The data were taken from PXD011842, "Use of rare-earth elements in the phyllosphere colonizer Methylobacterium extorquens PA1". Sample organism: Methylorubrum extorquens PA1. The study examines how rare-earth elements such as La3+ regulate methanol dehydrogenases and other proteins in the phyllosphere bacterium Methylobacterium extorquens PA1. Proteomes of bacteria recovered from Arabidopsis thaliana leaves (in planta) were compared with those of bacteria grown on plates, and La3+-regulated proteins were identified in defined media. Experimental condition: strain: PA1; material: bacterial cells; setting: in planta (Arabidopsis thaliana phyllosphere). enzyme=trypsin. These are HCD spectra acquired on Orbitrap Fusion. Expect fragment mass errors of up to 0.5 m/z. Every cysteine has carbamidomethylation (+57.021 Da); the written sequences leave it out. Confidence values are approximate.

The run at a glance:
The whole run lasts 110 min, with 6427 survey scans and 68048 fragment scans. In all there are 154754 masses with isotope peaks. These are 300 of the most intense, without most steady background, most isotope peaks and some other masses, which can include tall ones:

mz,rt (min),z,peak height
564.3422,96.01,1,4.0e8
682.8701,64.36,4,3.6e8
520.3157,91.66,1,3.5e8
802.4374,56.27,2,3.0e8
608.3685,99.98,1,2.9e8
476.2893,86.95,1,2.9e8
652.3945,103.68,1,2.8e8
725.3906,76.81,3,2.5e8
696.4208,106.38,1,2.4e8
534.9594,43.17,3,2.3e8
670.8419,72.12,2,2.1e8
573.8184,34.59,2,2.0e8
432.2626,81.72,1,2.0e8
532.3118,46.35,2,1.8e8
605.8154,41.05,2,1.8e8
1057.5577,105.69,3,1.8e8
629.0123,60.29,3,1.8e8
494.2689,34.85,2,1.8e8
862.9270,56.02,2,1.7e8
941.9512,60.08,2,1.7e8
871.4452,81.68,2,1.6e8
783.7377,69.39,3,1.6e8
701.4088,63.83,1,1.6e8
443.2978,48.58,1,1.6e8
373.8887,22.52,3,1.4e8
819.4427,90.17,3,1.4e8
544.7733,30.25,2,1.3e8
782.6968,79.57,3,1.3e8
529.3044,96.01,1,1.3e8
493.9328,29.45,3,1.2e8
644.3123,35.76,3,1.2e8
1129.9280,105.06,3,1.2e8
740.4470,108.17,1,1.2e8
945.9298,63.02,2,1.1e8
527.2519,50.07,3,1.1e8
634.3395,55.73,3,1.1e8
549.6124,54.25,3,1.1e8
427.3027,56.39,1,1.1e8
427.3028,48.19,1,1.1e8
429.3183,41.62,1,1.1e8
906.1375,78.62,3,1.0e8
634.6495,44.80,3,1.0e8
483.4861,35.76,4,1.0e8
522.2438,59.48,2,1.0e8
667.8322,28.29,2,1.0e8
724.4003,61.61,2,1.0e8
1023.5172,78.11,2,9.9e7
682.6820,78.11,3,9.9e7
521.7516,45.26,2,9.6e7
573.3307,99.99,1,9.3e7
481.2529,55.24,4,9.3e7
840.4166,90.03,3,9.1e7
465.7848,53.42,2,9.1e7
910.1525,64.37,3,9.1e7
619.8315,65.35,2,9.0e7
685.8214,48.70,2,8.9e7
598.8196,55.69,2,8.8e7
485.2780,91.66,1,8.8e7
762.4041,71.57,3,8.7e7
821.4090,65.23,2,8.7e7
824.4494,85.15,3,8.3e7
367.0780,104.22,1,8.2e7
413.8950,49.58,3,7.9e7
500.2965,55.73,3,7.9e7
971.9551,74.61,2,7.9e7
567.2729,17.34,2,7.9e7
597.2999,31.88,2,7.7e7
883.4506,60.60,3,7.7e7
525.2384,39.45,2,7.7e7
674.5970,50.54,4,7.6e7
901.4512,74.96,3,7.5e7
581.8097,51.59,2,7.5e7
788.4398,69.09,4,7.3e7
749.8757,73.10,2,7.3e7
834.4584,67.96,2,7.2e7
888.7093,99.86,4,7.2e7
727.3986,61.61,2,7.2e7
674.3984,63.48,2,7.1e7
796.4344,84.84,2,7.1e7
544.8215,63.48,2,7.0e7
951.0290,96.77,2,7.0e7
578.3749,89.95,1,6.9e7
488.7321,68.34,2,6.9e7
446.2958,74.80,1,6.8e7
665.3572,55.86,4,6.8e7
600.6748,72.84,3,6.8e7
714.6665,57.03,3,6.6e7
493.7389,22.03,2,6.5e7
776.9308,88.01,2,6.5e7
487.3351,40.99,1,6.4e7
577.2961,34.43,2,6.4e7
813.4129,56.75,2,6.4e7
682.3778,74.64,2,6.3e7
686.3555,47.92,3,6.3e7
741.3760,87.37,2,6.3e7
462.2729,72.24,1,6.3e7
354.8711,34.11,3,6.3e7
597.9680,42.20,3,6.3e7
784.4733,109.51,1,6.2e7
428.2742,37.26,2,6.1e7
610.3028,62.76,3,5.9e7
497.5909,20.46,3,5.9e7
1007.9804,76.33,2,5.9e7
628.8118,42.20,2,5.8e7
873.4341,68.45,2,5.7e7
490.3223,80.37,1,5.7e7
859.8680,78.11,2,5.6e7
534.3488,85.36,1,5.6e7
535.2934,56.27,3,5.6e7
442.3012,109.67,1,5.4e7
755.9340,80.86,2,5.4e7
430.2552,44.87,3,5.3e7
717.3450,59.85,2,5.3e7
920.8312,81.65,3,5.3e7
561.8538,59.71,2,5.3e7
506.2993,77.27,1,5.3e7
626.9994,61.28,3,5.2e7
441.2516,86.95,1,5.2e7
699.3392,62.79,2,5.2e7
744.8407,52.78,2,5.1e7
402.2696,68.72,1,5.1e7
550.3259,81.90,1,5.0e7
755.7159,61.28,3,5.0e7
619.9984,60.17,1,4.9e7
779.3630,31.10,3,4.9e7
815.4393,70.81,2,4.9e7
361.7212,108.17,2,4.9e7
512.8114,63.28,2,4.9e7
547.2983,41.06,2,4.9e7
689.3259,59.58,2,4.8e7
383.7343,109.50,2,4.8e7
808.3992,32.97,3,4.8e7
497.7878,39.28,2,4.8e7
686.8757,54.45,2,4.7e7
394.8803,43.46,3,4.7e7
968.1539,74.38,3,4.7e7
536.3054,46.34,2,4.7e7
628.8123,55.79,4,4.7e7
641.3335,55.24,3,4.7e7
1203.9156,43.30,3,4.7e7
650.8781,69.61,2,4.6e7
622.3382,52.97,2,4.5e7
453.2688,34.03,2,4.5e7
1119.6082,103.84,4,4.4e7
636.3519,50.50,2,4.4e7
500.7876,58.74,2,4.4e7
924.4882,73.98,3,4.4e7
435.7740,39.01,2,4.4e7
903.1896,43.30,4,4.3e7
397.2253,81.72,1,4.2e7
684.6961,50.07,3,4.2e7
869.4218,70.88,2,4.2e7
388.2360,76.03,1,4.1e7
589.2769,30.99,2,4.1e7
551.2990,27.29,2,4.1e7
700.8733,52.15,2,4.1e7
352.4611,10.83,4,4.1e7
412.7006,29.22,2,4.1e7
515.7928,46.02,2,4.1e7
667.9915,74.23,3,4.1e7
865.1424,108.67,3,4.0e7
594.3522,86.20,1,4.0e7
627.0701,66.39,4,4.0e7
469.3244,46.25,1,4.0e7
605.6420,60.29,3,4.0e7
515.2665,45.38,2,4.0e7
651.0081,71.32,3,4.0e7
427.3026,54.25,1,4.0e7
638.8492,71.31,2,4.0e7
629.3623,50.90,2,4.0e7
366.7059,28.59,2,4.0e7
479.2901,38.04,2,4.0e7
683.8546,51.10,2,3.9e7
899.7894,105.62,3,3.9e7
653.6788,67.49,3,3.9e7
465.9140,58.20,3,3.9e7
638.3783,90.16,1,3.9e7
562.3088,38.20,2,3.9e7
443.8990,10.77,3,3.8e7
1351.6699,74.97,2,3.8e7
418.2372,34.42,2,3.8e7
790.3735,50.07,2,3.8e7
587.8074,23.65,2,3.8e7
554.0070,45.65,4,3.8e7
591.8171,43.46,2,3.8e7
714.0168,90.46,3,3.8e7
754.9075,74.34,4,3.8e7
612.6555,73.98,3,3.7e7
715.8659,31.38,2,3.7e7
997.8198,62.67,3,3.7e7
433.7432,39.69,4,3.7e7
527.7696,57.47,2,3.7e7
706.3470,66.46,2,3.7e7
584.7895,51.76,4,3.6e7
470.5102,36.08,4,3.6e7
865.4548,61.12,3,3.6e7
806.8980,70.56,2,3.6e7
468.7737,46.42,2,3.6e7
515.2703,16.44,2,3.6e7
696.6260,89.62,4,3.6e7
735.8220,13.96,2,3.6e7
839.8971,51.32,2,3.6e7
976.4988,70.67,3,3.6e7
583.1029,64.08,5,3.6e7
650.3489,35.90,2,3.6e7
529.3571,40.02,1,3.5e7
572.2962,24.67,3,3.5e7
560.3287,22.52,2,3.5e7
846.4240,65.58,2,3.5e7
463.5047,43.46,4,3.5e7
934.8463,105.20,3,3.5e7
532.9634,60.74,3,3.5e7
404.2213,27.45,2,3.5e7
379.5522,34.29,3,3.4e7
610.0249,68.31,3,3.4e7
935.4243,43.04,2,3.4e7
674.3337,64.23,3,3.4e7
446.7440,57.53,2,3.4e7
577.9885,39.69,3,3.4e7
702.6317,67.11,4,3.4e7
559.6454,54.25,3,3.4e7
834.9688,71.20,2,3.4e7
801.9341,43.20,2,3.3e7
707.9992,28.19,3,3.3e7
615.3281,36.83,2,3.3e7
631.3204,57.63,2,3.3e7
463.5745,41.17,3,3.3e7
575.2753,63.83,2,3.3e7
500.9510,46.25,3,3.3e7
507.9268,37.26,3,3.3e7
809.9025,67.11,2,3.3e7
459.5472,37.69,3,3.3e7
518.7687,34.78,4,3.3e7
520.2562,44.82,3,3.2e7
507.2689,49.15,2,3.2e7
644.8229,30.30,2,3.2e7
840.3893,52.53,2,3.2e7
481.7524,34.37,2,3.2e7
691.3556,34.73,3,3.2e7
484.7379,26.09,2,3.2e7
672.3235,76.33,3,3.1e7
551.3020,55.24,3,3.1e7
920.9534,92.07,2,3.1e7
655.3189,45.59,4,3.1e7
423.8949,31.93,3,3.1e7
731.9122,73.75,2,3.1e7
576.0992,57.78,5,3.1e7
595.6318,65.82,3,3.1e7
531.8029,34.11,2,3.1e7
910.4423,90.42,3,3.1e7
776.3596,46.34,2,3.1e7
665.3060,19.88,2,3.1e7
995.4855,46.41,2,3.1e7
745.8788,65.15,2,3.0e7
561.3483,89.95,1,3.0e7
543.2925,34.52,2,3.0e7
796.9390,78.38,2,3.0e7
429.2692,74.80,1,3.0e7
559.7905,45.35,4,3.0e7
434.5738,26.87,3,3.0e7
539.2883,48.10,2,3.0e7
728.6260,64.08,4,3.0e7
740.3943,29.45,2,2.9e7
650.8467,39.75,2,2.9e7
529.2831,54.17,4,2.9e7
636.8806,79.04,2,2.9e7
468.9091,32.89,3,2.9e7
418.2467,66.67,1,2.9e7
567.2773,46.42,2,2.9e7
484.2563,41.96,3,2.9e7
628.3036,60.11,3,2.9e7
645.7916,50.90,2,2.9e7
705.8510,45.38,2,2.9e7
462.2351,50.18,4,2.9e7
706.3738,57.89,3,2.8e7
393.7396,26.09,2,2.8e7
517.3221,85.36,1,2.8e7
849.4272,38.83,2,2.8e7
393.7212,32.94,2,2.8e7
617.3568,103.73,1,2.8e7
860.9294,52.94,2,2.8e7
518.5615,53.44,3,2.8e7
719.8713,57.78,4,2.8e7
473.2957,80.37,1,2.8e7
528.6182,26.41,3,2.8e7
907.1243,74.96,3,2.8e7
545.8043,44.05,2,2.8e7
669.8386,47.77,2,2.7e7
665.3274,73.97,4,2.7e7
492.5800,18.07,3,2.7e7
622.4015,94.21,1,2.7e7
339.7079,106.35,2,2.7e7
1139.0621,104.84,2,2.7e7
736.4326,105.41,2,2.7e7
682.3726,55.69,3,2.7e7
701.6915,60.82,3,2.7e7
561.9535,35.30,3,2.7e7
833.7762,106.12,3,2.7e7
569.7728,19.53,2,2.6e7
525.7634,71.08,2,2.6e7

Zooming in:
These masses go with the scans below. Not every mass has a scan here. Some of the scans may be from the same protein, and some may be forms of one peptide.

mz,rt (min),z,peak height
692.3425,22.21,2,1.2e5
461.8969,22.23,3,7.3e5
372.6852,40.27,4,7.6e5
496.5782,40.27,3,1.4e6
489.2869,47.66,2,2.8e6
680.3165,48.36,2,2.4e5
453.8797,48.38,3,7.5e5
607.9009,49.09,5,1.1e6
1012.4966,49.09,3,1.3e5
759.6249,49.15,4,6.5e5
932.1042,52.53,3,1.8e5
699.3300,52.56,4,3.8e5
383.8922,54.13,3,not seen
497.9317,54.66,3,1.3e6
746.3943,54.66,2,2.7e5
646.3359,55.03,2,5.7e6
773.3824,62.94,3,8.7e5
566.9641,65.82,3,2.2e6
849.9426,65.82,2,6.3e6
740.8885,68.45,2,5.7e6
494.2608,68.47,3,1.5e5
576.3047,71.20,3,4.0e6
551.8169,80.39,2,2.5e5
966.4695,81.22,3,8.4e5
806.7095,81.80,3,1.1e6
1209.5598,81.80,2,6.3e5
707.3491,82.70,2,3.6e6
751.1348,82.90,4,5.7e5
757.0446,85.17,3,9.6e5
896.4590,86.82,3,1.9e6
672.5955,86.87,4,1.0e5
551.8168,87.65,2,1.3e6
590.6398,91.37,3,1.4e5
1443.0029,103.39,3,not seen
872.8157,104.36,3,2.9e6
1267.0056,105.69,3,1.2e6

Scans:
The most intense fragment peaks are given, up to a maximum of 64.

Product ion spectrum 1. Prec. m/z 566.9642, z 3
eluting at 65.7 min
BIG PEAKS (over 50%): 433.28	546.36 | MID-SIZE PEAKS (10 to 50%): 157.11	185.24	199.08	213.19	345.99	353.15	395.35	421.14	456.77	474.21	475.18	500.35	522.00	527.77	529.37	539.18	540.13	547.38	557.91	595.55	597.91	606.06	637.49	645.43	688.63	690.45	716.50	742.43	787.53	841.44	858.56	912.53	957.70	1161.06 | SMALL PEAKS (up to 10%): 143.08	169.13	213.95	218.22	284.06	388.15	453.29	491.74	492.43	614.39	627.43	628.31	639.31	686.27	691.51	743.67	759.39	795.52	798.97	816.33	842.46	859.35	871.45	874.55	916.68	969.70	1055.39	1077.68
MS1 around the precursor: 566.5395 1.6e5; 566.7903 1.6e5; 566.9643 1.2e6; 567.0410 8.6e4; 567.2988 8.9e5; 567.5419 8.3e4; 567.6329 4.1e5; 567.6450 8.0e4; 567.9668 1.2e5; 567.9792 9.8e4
Likeliest peptide: AINDNDVVAAAVLSGNR
Confidence: 99%
Not ruled out: none close
Peak labels:
- 433.28: y4
- 546.36: y5
- 645.43: y6
- 716.50: y7
- 787.53: y8
- 858.56: y9
- 957.70: y10
- 185.24: b2
- 742.43: b7
- 841.44: b8
- 912.53: b9
- 456.77: b9^2
- 492.43: b10^2
- 527.77: b11^2
- 627.43: y6-H2O
- 500.35: a5
- 157.11: a2 or y1-H2O
- 547.38: y5 isotope
- 842.46: b8 isotope

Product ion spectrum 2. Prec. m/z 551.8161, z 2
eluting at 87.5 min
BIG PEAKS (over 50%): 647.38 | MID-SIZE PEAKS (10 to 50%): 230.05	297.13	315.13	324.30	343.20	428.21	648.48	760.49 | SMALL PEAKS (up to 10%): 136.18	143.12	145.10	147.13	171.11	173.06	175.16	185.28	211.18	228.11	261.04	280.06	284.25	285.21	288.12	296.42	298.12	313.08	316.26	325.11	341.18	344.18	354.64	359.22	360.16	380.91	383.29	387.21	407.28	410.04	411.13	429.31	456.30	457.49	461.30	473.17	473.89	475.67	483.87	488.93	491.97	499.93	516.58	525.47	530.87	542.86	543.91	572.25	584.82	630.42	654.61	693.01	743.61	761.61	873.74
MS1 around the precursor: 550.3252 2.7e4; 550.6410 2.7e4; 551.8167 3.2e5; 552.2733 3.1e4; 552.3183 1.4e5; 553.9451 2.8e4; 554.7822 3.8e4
Likeliest peptide: N[Deamidated]GGILPYVLR
Confidence: 99%
Not ruled out: none close
Peak labels:
- 175.16: y1
- 288.12: y2
- 387.21: y3
- 647.38: y5
- 324.30: y5^2
- 760.49: y6
- 173.06: b2
- 230.05: b3
- 343.20: b4
- 456.30: b5
- 630.42: y5-NH3
- 145.10: a2
- 315.13: a4
- 542.86: prec-H2O^2
- 136.18: imm(Y)
- 648.48: y5 isotope
- 761.61: y6 isotope

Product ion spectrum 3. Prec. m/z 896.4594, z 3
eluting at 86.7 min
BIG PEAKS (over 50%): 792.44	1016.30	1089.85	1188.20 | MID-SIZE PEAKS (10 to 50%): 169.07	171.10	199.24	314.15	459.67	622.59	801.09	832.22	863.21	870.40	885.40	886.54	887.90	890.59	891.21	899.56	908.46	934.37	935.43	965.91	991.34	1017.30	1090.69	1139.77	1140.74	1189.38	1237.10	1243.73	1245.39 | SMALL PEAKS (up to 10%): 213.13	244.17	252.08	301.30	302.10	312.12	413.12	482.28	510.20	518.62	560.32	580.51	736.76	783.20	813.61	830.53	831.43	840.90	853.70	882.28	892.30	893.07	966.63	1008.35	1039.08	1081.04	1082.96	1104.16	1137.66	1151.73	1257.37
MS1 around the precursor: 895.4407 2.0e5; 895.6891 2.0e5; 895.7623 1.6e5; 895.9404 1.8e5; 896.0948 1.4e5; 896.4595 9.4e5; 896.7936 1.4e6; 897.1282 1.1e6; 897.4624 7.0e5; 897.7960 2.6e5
Likeliest peptide: TPDPVFTDTLELDMSTVRPSLAGPK
Confidence: 99%
Not ruled out: none close
Peak labels:
- 244.17: y2
- 301.30: y3
- 1243.73: y12
- 622.59: y12^2
- 736.76: y14^2
- 801.09: y15^2
- 908.46: y17^2
- 965.91: y18^2
- 1016.30: y19^2
- 1089.85: y20^2
- 792.44: y22^3
- 1245.39: y23^2
- 830.53: y23^3
- 863.21: y24^3
- 199.24: b2
- 314.15: b3
- 510.20: b5
- 832.22: b15^2
- 171.10: a2
- 482.28: a5
- 890.59: prec-H2O^3

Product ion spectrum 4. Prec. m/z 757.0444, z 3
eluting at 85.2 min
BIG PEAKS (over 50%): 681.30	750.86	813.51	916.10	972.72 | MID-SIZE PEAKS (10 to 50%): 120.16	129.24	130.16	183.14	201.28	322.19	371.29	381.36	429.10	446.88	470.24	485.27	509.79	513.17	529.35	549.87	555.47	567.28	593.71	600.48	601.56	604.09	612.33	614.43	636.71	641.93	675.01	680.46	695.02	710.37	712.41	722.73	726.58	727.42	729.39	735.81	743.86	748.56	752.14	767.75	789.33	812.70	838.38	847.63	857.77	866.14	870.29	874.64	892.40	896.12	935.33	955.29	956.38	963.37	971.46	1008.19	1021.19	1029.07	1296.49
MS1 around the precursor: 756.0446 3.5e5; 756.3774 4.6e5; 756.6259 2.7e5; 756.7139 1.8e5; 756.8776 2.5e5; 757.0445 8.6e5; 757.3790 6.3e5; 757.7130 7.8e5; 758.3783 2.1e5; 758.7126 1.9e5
Likeliest peptide: EVPLTCRIDTLDELEYFR
Confidence: 99%
Not ruled out: none close
Peak labels:
- 322.19: y2
- 485.27: y3
- 614.43: y4
- 727.42: y5
- 971.46: y7
- 916.10: y14^2
- 972.72: y15^2
- 1021.19: y16^2
- 681.30: y16^3
- 710.37: y5-NH3
- 201.28: a2
- 429.10: b7^2 or y6^2
- 593.71: y9^2 or b10^2
- 838.38: b7-H2O or y6-H2O
- 120.16: imm(F)

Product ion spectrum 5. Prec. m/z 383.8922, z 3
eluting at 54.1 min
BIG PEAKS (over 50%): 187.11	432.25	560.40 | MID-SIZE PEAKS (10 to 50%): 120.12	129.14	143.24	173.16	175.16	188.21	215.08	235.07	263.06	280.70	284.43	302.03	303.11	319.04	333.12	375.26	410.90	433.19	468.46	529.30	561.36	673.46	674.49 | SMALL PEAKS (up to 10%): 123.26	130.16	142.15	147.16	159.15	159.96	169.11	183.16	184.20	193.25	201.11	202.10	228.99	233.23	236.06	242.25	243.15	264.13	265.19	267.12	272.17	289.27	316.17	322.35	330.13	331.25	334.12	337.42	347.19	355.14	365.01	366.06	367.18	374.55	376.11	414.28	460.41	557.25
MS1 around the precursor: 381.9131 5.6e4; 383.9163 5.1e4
Likeliest peptide: TIDFLKVTGR
Confidence: 99%
Not ruled out: none close
Peak labels:
- 175.16: y1
- 333.12: y3
- 432.25: y4
- 560.40: y5
- 280.70: y5^2
- 673.46: y6
- 337.42: y6^2
- 410.90: y7^2
- 468.46: y8^2
- 215.08: b2
- 330.13: b3
- 316.17: y3-NH3
- 414.28: y4-H2O
- 187.11: a2
- 120.12: imm(F)
- 433.19: y4 isotope
- 561.36: y5 isotope
- 674.49: y6 isotope

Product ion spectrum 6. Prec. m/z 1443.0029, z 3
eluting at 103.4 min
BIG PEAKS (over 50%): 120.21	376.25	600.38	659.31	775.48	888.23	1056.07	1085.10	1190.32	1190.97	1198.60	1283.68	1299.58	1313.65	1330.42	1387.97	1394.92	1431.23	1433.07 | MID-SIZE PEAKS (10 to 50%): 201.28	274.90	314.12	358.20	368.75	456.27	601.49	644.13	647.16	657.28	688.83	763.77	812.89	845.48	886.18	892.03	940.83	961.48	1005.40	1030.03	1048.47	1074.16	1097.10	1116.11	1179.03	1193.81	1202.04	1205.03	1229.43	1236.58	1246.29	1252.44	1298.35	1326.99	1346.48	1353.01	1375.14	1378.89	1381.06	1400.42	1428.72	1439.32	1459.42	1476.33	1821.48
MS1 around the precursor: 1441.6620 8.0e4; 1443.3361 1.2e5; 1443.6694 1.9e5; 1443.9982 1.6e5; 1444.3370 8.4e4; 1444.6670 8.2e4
Likeliest peptide: FVEFYGPGLDDMPVADRATISNMAPEYGATCGFFPIDQK
Confidence: 60%
Not ruled out: none close
Peak labels:
- 600.38: y5
- 1283.68: y11
- 1381.06: y25^2
- 1030.03: y28^3
- 1821.48: y34^2
- 376.25: b3
- 1198.60: b22^2
- 1299.58: b24^2
- 358.20: b3-H2O
- 120.21: imm(F)
- 601.49: y5 isotope

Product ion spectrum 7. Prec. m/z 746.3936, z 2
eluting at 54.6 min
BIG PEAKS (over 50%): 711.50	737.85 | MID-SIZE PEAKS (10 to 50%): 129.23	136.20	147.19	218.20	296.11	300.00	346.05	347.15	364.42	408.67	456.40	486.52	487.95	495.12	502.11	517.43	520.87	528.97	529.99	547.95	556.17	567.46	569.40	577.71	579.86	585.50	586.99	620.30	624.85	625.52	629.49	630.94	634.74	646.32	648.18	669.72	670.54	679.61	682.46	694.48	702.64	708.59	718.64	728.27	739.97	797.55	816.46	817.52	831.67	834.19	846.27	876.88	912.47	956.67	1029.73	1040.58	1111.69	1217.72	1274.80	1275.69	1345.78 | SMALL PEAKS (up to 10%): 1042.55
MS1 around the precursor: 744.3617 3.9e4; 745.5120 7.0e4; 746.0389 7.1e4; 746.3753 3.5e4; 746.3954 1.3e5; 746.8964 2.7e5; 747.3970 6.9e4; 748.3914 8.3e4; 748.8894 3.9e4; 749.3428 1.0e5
Likeliest peptide: QDDRIALVEAYAK
Confidence: 95%
Not ruled out: none close
Peak labels:
- 147.19: y1
- 218.20: y2
- 567.46: y10^2
- 1040.58: b9
- 1111.69: b10
- 1274.80: b11
- 1345.78: b12
- 129.23: y1-H2O
- 682.46: b6-NH3 or y12^2
- 737.85: prec-H2O^2
- 136.20: imm(Y)
- 1275.69: b11 isotope

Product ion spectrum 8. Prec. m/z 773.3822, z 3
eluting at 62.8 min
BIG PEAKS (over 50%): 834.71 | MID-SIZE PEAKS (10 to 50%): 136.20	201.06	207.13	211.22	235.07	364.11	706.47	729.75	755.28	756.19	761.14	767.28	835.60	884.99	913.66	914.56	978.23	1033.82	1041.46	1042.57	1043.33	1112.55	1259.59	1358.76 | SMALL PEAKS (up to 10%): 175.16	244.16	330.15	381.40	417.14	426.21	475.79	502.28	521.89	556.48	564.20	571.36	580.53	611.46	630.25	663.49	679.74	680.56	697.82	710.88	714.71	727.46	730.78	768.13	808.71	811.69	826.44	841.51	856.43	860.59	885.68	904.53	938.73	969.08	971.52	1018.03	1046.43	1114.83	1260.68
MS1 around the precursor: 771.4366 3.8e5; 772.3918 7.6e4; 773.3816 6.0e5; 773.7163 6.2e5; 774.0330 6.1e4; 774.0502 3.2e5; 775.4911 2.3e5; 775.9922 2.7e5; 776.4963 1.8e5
Likeliest peptide: YAEEGTPLVVFAGKEYGTGSSR
Confidence: 99%
Not ruled out: none close
Peak labels:
- 564.20: y6
- 727.46: y7
- 856.43: y8
- 1041.46: y10
- 1112.55: y11
- 1259.59: y12
- 1358.76: y13
- 679.74: y13^2
- 729.75: y14^2
- 834.71: y16^2
- 884.99: y17^2
- 913.66: y18^2
- 978.23: y19^2
- 1042.57: y20^2
- 235.07: b2
- 364.11: b3
- 244.16: y2-H2O
- 904.53: y18-H2O^2
- 969.08: y19-H2O^2
- 207.13: a2
- 767.28: prec-H2O^3
- 136.20: imm(Y)
- 1260.68: y12 isotope

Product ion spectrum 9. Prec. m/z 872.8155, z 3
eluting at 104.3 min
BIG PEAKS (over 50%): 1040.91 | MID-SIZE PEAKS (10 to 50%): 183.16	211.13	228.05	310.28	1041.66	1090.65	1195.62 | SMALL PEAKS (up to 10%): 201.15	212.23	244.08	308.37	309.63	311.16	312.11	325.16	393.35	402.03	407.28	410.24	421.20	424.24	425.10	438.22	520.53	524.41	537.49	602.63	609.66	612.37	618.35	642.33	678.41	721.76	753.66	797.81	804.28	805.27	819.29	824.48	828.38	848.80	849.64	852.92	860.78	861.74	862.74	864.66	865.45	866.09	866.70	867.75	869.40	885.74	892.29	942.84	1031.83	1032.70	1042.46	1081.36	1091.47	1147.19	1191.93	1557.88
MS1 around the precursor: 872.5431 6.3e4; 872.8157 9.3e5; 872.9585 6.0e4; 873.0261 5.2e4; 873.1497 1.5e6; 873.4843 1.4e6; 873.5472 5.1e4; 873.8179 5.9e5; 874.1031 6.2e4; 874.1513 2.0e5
Likeliest peptide: INPLVPVDLVIDHSVIVDEFGTPK
Confidence: 99%
Not ruled out: none close
Peak labels:
- 244.08: y2
- 678.41: y6
- 892.29: y8
- 828.38: y15^2
- 1040.91: y19^2
- 1195.62: y22^2
- 228.05: b2
- 325.16: b3
- 438.22: b4
- 211.13: b2-NH3
- 421.20: b4-NH3
- 410.24: a4
- 797.81: b15-H2O^2 or b15-NH3^2
- 1031.83: y19-H2O^2 or y19-NH3^2

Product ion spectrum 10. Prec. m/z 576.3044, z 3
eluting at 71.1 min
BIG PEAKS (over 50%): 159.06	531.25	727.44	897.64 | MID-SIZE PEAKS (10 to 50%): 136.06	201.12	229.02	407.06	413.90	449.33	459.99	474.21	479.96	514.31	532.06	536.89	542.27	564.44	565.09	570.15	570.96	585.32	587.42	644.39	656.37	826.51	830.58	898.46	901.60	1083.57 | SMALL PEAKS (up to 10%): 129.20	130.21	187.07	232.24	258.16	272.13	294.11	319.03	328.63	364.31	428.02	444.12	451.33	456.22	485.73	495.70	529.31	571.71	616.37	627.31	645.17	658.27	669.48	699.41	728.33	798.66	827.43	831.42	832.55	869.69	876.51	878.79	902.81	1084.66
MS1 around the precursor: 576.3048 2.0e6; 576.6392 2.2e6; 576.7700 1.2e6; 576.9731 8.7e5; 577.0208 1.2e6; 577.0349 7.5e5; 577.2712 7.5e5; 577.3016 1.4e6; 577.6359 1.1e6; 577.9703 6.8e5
Likeliest peptide: RADIEAAVAWLGNQGR
Confidence: 99%
Not ruled out: none close
Peak labels:
- 232.24: y2
- 474.21: y4
- 531.25: y5
- 644.39: y6
- 830.58: y7
- 901.60: y8
- 451.33: y8^2
- 456.22: b4
- 585.32: b5
- 656.37: b6
- 328.63: b6^2
- 727.44: b7
- 364.31: b7^2
- 826.51: b8
- 413.90: b8^2
- 897.64: b9
- 449.33: b9^2
- 1083.57: b10
- 542.27: b10^2
- 514.31: y5-NH3
- 129.20: a1
- 699.41: a7
- 159.06: imm(W)
- 532.06: y5 isotope
- 728.33: b7 isotope
- 827.43: b8 isotope
- 831.42: y7 isotope
- 898.46: b9 isotope
- 1084.66: b10 isotope

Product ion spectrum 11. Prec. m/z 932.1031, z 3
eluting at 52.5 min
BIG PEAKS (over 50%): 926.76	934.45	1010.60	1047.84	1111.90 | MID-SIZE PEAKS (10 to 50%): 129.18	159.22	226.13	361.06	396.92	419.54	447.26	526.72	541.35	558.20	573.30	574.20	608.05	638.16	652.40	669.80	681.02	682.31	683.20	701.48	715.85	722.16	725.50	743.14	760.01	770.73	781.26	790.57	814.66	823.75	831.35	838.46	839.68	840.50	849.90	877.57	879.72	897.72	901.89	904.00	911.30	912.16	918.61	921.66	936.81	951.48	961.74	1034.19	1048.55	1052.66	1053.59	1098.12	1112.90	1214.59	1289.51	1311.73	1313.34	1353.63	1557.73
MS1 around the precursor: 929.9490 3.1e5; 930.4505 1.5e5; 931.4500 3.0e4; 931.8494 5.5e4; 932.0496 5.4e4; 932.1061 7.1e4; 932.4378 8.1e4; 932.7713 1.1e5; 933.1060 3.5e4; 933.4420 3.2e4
Likeliest peptide: NQMVRDEAGNVVEGGWTLHQPDGER
Confidence: 99%
Not ruled out: none close
Peak labels:
- 361.06: y3
- 573.30: y5
- 701.48: y6
- 838.46: y7
- 951.48: y8
- 1052.66: y9
- 790.57: y14^2
- 897.72: y16^2
- 961.74: y18^2
- 558.20: b10^2
- 1214.59: b11
- 608.05: b11^2
- 722.16: b13^2
- 1047.84: b19^2
- 1111.90: b20^2
- 934.45: y8-NH3
- 226.13: b2-NH3
- 831.35: b23^3 or y15-H2O^2
- 159.22: imm(W)
- 574.20: y5 isotope

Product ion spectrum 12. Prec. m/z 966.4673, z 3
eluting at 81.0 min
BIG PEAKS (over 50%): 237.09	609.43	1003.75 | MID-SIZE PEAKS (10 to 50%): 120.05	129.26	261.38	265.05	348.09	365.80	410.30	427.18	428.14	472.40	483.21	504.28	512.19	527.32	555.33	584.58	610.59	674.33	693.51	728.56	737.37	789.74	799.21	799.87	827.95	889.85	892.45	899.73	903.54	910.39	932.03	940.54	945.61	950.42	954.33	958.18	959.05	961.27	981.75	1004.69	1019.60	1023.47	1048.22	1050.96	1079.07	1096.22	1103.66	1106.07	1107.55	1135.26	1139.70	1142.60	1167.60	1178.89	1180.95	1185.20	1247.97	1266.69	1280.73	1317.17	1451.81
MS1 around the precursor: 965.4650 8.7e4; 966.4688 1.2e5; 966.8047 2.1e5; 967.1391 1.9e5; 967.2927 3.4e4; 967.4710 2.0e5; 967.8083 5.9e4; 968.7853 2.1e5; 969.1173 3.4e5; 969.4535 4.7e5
Likeliest peptide: TYTYYSIPEAEKNGLADSTALPFSMK
Confidence: 99%
Not ruled out: none close
Peak labels:
- 512.19: y4
- 609.43: y5
- 1167.60: y11
- 1280.73: y12
- 1451.81: y14
- 527.32: y15^3
- 1003.75: y19^2
- 1103.66: y21^2
- 1266.69: y23^2
- 1317.17: y24^2
- 265.05: b2
- 237.09: a2
- 348.09: b3-H2O or y3-NH3
- 892.45: b7 or b16-H2O^2
- 120.05: imm(F)
- 610.59: y5 isotope

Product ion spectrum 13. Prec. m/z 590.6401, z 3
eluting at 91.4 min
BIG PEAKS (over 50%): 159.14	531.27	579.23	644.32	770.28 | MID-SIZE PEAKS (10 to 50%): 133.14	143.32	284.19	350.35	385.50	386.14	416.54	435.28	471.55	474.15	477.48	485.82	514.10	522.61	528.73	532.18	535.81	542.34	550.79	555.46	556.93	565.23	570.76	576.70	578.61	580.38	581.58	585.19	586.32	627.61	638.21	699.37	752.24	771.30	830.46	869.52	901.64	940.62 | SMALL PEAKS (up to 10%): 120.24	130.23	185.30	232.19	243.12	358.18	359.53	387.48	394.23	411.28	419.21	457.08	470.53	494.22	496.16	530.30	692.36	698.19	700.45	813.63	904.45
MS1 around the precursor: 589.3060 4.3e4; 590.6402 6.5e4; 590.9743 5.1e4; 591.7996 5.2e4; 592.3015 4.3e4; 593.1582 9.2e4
Likeliest peptide: [Carbamyl]-RADIEAAVAWLGNQGR
Confidence: 45%
Not ruled out: none close
Peak labels:
- 232.19: y2
- 474.15: y4
- 531.27: y5
- 644.32: y6
- 830.46: y7
- 901.64: y8
- 386.14: b3
- 699.37: b6
- 350.35: b6^2
- 869.52: b8
- 435.28: b8^2
- 940.62: b9
- 243.12: a2
- 358.18: a3
- 770.28: b7 or b14^2
- 159.14: imm(W)
- 532.18: y5 isotope
- 700.45: b6 isotope

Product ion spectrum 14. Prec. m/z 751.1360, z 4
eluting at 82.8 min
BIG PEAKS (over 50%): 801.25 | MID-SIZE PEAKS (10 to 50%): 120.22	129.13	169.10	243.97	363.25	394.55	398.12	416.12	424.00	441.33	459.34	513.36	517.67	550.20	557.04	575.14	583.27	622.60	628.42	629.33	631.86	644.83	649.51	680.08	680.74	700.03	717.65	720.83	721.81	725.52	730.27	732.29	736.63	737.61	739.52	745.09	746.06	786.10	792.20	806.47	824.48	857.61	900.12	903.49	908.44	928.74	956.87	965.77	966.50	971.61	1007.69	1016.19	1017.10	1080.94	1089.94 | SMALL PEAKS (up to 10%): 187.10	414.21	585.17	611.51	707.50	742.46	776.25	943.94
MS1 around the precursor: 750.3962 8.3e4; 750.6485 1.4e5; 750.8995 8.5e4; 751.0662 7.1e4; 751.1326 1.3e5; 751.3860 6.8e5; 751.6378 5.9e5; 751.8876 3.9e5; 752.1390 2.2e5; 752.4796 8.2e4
Against scan 3, the neutral mass is about 314.16 Da heavier. Recurring here: scan 3's y12^2, y14^2, y15^2, y17^2, y18^2, y19^2 and y20^2. Shifted by that mass: scan 3's b2 to 513.36 (b5 here), b3 to 628.42 (b6 here), b5 to 824.48 (b8 here).
Likeliest peptide: DAKTPDPVFTDTLELDMSTVRPSLAGPK
Confidence: 99%
Not ruled out: none close
Peak labels:
- 557.04: y11^2
- 622.60: y12^2
- 680.08: y13^2
- 736.63: y14^2
- 801.25: y15^2
- 857.61: y16^2
- 908.44: y17^2
- 965.77: y18^2
- 1016.19: y19^2
- 1089.94: y20^2
- 187.10: b2
- 416.12: b4
- 513.36: b5
- 628.42: b6
- 725.52: b7
- 363.25: b7^2
- 824.48: b8
- 971.61: b9
- 129.13: y1-H2O
- 169.10: b2-H2O
- 707.50: b7-H2O
- 806.47: b8-H2O
- 792.20: y15-H2O^2 or y22^3
- 120.22: imm(F)
- 629.33: b6 isotope

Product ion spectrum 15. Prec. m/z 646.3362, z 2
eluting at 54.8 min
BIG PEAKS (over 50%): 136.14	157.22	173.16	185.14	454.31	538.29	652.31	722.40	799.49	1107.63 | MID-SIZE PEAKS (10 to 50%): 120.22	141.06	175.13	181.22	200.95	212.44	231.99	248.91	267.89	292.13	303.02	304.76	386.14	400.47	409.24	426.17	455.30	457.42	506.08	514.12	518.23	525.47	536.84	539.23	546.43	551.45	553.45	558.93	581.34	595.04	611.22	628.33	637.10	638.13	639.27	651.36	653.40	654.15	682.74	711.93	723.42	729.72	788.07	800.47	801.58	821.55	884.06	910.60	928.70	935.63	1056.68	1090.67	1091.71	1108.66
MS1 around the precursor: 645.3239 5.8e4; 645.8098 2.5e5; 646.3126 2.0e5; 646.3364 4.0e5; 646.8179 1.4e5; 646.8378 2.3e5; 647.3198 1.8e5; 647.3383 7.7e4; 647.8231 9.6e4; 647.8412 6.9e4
Likeliest peptide: ALGDNVALEYAR
Confidence: 99%
Not ruled out: none close
Peak labels:
- 175.13: y1
- 409.24: y3
- 538.29: y4
- 651.36: y5
- 722.40: y6
- 821.55: y7
- 935.63: y8
- 1107.63: y10
- 185.14: b2
- 454.31: b5-NH3
- 157.22: a2
- 136.14: imm(Y)
- 539.23: y4 isotope
- 723.42: y6 isotope
- 1108.66: y10 isotope

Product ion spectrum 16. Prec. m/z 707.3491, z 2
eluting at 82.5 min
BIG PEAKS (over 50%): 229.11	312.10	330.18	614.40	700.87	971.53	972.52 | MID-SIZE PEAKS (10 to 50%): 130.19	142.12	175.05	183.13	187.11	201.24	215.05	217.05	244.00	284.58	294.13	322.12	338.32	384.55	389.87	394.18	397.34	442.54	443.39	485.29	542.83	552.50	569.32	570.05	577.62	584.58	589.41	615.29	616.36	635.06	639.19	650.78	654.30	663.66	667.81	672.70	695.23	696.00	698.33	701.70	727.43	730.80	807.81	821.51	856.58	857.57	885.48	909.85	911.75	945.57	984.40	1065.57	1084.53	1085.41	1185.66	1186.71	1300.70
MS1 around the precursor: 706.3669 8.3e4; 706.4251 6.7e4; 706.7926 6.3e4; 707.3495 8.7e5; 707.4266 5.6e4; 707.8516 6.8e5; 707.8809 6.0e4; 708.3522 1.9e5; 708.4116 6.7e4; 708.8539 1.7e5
Relative to scan 4, the neutral mass is about 855.43 Da lighter. Recurring here: scan 4's y2, y3, y4, y5 and y7.
Likeliest peptide: IDTLDELEYFR
Confidence: 99%
Not ruled out: none close
Peak labels:
- 175.05: y1
- 322.12: y2
- 485.29: y3
- 614.40: y4
- 727.43: y5
- 856.58: y6
- 971.53: y7
- 1084.53: y8
- 542.83: y8^2
- 1185.66: y9
- 1300.70: y10
- 650.78: y10^2
- 229.11: b2
- 330.18: b3
- 201.24: a2
- 698.33: prec-H2O^2
- 615.29: y4 isotope
- 857.57: y6 isotope
- 972.52: y7 isotope

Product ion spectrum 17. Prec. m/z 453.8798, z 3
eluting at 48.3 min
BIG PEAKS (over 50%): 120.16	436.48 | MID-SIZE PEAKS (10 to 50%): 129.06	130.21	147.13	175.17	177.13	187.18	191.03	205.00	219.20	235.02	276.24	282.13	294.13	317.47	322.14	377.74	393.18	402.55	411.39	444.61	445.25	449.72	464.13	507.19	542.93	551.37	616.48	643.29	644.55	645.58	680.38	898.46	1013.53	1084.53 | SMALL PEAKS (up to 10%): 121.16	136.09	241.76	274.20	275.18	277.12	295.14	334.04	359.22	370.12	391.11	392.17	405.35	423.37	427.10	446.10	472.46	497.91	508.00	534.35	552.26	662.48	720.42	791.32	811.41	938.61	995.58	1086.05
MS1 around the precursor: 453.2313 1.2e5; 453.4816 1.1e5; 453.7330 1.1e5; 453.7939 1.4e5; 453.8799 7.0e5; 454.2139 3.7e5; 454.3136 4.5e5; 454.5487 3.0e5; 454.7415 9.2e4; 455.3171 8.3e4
Likeliest peptide: AGFADSMEKEFK
Confidence: 99%
Not ruled out: none close
Peak labels:
- 147.13: y1
- 294.13: y2
- 423.37: y3
- 551.37: y4
- 680.38: y5
- 811.41: y6
- 898.46: y7
- 449.72: y7^2
- 1013.53: y8
- 507.19: y8^2
- 1084.53: y9
- 542.93: y9^2
- 616.48: y10^2
- 411.39: y10^3
- 129.06: b2
- 791.32: b8-H2O
- 120.16: imm(F)

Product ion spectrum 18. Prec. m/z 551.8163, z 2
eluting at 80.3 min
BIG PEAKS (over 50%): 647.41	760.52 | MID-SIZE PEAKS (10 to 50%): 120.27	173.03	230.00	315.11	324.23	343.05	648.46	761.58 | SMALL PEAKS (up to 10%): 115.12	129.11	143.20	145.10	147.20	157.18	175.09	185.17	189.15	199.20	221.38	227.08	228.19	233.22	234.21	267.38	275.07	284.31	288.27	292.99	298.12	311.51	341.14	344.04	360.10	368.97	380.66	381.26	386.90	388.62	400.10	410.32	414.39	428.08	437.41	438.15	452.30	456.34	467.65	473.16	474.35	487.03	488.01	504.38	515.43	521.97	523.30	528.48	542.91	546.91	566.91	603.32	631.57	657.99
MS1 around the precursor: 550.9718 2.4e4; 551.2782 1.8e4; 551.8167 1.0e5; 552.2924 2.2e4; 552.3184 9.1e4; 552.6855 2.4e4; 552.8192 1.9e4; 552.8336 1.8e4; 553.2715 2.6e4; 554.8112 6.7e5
The same precursor as scan 2, but 7 min earlier. The peaks in common include scan 2's b2, b3, b4, y1, y2, y5, y5^2 and y6.
Likeliest peptide: N[Deamidated]GGILPYVLR
Confidence: 99%
Not ruled out: none close
Peak labels:
- 175.09: y1
- 288.27: y2
- 647.41: y5
- 324.23: y5^2
- 760.52: y6
- 173.03: b2
- 230.00: b3
- 343.05: b4
- 438.15: b5-H2O
- 145.10: a2
- 315.11: a4
- 542.91: prec-H2O^2
- 648.46: y5 isotope
- 761.58: y6 isotope

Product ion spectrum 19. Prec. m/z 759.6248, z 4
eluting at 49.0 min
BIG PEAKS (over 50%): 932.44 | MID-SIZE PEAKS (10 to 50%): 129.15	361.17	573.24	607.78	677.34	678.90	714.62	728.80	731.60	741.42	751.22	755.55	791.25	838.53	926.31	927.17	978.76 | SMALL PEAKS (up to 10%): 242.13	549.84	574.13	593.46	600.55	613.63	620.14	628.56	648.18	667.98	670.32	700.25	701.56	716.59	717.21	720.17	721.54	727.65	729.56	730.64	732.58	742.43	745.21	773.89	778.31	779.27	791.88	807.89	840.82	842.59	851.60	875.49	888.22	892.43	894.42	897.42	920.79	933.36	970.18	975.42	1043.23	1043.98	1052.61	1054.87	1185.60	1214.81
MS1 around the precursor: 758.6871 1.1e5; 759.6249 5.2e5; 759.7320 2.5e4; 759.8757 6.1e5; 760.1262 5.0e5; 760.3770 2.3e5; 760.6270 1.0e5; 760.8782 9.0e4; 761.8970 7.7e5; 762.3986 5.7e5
Against scan 11, the neutral mass is about 241.18 Da heavier. The peaks in common include scan 11's y3, y5, y6, y7 and y9. Shifted by that mass, divided by the ion's charge: that scan's b11^2 to 728.80 (b13^2 here).
Likeliest peptide: IKNQMVRDEAGNVVEGGWTLHQPDGER
Confidence: 99%
Not ruled out: none close
Peak labels:
- 361.17: y3
- 573.24: y5
- 701.56: y6
- 838.53: y7
- 1052.61: y9
- 620.14: y10^2
- 741.42: y13^2
- 791.25: y14^2
- 840.82: y15^2
- 926.31: y17^2
- 894.42: y24^3
- 932.44: y25^3
- 242.13: b2
- 714.62: b6
- 1185.60: b10
- 593.46: b10^2
- 728.80: b13^2
- 778.31: b14^2
- 1043.23: b19^2
- 755.55: prec-H2O^4
- 574.13: y5 isotope

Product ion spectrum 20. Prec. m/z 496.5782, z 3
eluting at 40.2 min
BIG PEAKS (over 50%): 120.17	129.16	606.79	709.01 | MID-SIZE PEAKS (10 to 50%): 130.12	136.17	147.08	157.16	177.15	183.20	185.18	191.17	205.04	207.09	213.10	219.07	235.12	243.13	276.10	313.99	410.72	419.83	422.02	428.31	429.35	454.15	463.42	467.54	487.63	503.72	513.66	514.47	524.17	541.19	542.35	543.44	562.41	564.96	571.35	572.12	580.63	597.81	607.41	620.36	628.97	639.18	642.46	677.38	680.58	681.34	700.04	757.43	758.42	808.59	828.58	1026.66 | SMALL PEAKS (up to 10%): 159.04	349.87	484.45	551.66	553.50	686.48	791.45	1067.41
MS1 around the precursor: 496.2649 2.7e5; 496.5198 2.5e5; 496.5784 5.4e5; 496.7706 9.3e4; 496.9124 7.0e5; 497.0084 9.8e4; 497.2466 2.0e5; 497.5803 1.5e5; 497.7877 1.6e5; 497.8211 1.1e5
Relative to scan 17, the neutral mass is about 128.10 Da heavier. The peaks in common include that scan's b2 and y1. Shifted by that mass, divided by the ion's charge: that scan's y5 to 808.59 (y6 here), y7 to 1026.66 (y8 here), y7^2 to 513.66 (y8^2 here), y8^2 to 571.35 (y9^2 here), y9^2 to 606.79 (y10^2 here).
Likeliest peptide: AGFADSMEKEFKK
Confidence: 99%
Not ruled out: none close
Peak labels:
- 147.08: y1
- 808.59: y6
- 1026.66: y8
- 513.66: y8^2
- 571.35: y9^2
- 606.79: y10^2
- 680.58: y11^2
- 454.15: y11^3
- 709.01: y12^2
- 129.16: b2
- 120.17: imm(F)

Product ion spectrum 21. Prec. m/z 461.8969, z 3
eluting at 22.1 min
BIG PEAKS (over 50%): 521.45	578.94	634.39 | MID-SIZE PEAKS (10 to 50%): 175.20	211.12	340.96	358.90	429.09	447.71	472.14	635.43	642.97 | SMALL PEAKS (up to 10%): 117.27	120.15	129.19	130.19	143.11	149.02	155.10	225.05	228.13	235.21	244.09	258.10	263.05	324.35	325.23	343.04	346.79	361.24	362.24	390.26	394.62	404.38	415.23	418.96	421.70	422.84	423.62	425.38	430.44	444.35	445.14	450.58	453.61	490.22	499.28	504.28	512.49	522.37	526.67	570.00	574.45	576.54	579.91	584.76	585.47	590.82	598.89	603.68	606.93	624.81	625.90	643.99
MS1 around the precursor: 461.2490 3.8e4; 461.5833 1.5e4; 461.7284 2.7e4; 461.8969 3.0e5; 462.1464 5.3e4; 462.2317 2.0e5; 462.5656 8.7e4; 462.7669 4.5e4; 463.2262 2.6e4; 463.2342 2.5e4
Likeliest peptide: VQDFNQYGTRR
Confidence: 99%
Not ruled out: none close
Peak labels:
- 175.20: y1
- 447.71: y7^2
- 521.45: y8^2
- 578.94: y9^2
- 642.97: y10^2
- 429.09: y10^3
- 228.13: b2
- 490.22: b4
- 211.12: b2-NH3
- 472.14: b4-H2O or y4-NH3
- 120.15: imm(F)

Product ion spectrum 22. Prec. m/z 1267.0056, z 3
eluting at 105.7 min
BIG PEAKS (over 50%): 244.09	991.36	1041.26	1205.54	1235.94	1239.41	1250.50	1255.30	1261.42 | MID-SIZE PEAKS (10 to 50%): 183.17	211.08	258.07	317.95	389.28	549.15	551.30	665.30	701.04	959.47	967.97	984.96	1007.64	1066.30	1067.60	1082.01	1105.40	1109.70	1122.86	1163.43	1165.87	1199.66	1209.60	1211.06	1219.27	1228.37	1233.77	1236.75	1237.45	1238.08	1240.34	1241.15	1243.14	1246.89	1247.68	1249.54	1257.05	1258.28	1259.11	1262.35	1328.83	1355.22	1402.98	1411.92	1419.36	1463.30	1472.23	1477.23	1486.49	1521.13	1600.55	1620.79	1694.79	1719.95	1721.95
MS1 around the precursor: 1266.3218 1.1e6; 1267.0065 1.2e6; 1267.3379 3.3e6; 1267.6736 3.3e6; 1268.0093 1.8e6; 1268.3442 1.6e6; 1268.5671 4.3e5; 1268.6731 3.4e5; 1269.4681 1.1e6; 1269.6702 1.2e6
Likeliest peptide: DAMVALGGDPQKINPLVPVDLVIDHSVIVDEFGTPK
Confidence: 45%
Not ruled out: none close
Peak labels:
- 244.09: y2
- 549.15: y5
- 1328.83: y12
- 317.95: b3
- 1620.79: b16
- 1719.95: b17
- 1235.94: b24^2
- 389.28: a4
- 1261.42: prec-H2O^3

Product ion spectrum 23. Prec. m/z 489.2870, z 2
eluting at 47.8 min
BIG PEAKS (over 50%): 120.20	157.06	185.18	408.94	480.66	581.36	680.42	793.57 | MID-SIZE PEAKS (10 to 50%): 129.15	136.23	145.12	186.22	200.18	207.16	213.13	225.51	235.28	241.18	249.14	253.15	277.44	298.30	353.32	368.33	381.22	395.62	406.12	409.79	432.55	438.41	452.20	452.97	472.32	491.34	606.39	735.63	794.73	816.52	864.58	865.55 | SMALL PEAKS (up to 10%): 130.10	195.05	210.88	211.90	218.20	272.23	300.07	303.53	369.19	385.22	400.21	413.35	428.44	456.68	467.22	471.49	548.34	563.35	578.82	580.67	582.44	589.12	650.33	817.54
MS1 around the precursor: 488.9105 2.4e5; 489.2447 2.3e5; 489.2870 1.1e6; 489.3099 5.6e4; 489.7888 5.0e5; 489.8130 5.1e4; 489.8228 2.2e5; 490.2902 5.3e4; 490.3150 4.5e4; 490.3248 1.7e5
Likeliest peptide: IALVEAYAK
Confidence: 99%
Not ruled out: none close
Peak labels:
- 218.20: y2
- 381.22: y3
- 452.20: y4
- 581.36: y5
- 680.42: y6
- 793.57: y7
- 864.58: y8
- 185.18: b2
- 298.30: b3
- 129.15: y1-H2O
- 200.18: y2-H2O
- 563.35: y5-H2O
- 157.06: a2
- 480.66: prec-H2O^2
- 136.23: imm(Y)
- 582.44: y5 isotope
- 794.73: y7 isotope
- 865.55: y8 isotope

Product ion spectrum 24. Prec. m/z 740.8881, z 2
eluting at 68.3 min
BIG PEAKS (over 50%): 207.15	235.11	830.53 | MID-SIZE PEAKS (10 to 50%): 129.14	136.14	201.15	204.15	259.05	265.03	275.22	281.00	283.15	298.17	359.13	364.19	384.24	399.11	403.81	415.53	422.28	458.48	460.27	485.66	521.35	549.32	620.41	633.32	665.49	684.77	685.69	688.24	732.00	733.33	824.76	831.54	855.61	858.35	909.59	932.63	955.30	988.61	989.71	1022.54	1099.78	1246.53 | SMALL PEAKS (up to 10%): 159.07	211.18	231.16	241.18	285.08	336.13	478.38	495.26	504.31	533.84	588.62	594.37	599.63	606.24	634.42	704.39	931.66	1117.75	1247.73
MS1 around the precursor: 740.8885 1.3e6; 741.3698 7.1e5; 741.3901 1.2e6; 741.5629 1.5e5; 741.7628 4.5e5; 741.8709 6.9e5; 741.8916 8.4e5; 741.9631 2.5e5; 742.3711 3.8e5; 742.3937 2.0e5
Against scan 8, this peptide measures about 837.36 Da lighter. Shared peaks include that scan's b2 and b3. Moved by the same mass: that scan's y10 to 204.15 (y2 here), y11 to 275.22 (y3 here), y12 to 422.28 (y4 here), y13 to 521.35 (y5 here).
Likeliest peptide: YAEEGTPLVVFAGK
Confidence: 99%
Not ruled out: none close
Peak labels:
- 204.15: y2
- 275.22: y3
- 422.28: y4
- 521.35: y5
- 620.41: y6
- 830.53: y8
- 931.66: y9
- 988.61: y10
- 1117.75: y11
- 235.11: b2
- 364.19: b3
- 129.14: y1-H2O
- 504.31: y5-NH3
- 633.32: b6-H2O
- 207.15: a2
- 336.13: a3
- 732.00: prec-H2O^2
- 831.54: y8 isotope
- 989.71: y10 isotope

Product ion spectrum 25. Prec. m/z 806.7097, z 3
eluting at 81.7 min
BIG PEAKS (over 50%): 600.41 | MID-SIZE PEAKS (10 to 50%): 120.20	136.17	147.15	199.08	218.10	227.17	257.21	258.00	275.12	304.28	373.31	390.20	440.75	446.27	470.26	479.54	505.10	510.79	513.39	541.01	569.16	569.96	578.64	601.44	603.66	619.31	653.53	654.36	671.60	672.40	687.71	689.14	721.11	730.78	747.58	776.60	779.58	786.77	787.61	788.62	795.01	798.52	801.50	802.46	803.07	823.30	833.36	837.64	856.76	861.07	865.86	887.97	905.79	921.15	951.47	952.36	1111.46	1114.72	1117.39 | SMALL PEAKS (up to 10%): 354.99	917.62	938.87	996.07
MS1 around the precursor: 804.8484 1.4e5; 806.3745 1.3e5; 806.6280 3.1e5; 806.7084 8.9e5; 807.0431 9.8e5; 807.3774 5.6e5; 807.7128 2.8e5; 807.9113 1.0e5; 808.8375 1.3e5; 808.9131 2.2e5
Likeliest peptide: ATISNMAPEYGATCGFFPIDQK
Confidence: 90%
Not ruled out: none close
Peak labels:
- 147.15: y1
- 275.12: y2
- 390.20: y3
- 600.41: y5
- 747.58: y6
- 951.47: y8
- 1111.46: y9
- 373.31: b4
- 654.36: b13^2
- 257.21: y2-H2O
- 470.26: b5-NH3
- 672.40: b7-NH3
- 120.20: imm(F)
- 136.17: imm(Y)
- 601.44: y5 isotope
- 952.36: y8 isotope

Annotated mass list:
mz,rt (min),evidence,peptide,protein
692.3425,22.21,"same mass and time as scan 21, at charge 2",VQDFNQYGTRR,Aconitate hydratase (B7KPW5)
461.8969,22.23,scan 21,VQDFNQYGTRR,Aconitate hydratase (B7KPW5)
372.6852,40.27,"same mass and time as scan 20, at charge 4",AGFADSMEKEFKK,Aconitate hydratase (B7KPW5)
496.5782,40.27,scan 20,AGFADSMEKEFKK,Aconitate hydratase (B7KPW5)
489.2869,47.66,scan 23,IALVEAYAK,Aconitate hydratase (B7KPW5)
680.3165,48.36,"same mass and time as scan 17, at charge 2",AGFADSMEKEFK,Aconitate hydratase (B7KPW5)
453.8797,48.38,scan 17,AGFADSMEKEFK,Aconitate hydratase (B7KPW5)
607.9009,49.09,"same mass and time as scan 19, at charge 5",IKNQMVRDEAGNVVEGGWTLHQPDGER,Aconitate hydratase (B7KPW5)
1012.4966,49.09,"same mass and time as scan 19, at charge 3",IKNQMVRDEAGNVVEGGWTLHQPDGER,Aconitate hydratase (B7KPW5)
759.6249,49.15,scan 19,IKNQMVRDEAGNVVEGGWTLHQPDGER,Aconitate hydratase (B7KPW5)
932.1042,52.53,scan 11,NQMVRDEAGNVVEGGWTLHQPDGER,Aconitate hydratase (B7KPW5)
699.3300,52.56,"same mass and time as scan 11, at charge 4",NQMVRDEAGNVVEGGWTLHQPDGER,Aconitate hydratase (B7KPW5)
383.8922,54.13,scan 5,TIDFLKVTGR,Aconitate hydratase (B7KPW5)
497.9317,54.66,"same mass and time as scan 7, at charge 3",QDDRIALVEAYAK,Aconitate hydratase (B7KPW5)
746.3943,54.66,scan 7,QDDRIALVEAYAK,Aconitate hydratase (B7KPW5)
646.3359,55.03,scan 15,ALGDNVALEYAR,Aconitate hydratase (B7KPW5)
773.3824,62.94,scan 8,YAEEGTPLVVFAGKEYGTGSSR,Aconitate hydratase (B7KPW5)
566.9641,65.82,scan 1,AINDNDVVAAAVLSGNR,Aconitate hydratase (B7KPW5)
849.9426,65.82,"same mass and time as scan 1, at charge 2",AINDNDVVAAAVLSGNR,Aconitate hydratase (B7KPW5)
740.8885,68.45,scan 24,YAEEGTPLVVFAGK,Aconitate hydratase (B7KPW5)
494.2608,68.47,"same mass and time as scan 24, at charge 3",YAEEGTPLVVFAGK,Aconitate hydratase (B7KPW5)
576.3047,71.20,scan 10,RADIEAAVAWLGNQGR,Aconitate hydratase (B7KPW5)
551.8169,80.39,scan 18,N[Deamidated]GGILPYVLR,Aconitate hydratase (B7KPW5)
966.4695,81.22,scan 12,TYTYYSIPEAEKNGLADSTALPFSMK,Aconitate hydratase (B7KPW5)
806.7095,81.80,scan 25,ATISNMAPEYGATCGFFPIDQK,Aconitate hydratase (B7KPW5)
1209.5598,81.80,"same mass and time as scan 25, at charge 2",ATISNMAPEYGATCGFFPIDQK,Aconitate hydratase (B7KPW5)
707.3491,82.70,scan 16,IDTLDELEYFR,Aconitate hydratase (B7KPW5)
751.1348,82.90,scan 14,DAKTPDPVFTDTLELDMSTVRPSLAGPK,Aconitate hydratase (B7KPW5)
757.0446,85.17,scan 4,EVPLTCRIDTLDELEYFR,Aconitate hydratase (B7KPW5)
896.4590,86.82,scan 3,TPDPVFTDTLELDMSTVRPSLAGPK,Aconitate hydratase (B7KPW5)
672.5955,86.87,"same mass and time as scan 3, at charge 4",TPDPVFTDTLELDMSTVRPSLAGPK,Aconitate hydratase (B7KPW5)
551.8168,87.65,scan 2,N[Deamidated]GGILPYVLR,Aconitate hydratase (B7KPW5)
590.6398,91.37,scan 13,[Carbamyl]-RADIEAAVAWLGNQGR (only a guess),"Aconitate hydratase (B7KPW5), if the peptide is right"
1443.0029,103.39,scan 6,FVEFYGPGLDDMPVADRATISNMAPEYGATCGFFPIDQK (uncertain),"Aconitate hydratase (B7KPW5), if the peptide is right"
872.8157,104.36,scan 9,INPLVPVDLVIDHSVIVDEFGTPK,Aconitate hydratase (B7KPW5)
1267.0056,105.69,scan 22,DAMVALGGDPQKINPLVPVDLVIDHSVIVDEFGTPK (only a guess),"Aconitate hydratase (B7KPW5), if the peptide is right"

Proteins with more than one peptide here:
- Scans 1, 2, 3, 4, 5, 7, 8, 9, 10, 11, 12, 14, 15, 16, 17, 18, 19, 20, 21, 23, 24 and 25: 21 peptides of Aconitate hydratase (Mchl_2862, B7KPW5, Methylorubrum extorquens). These scans cover residues 19-44, 61-76, 119-154, 303-347, 354-381, 394-406, 519-535, 702-712, 728-754, 764-785 and 868-895 of its 899 residues. Scans 6, 13 and 22 may belong here too.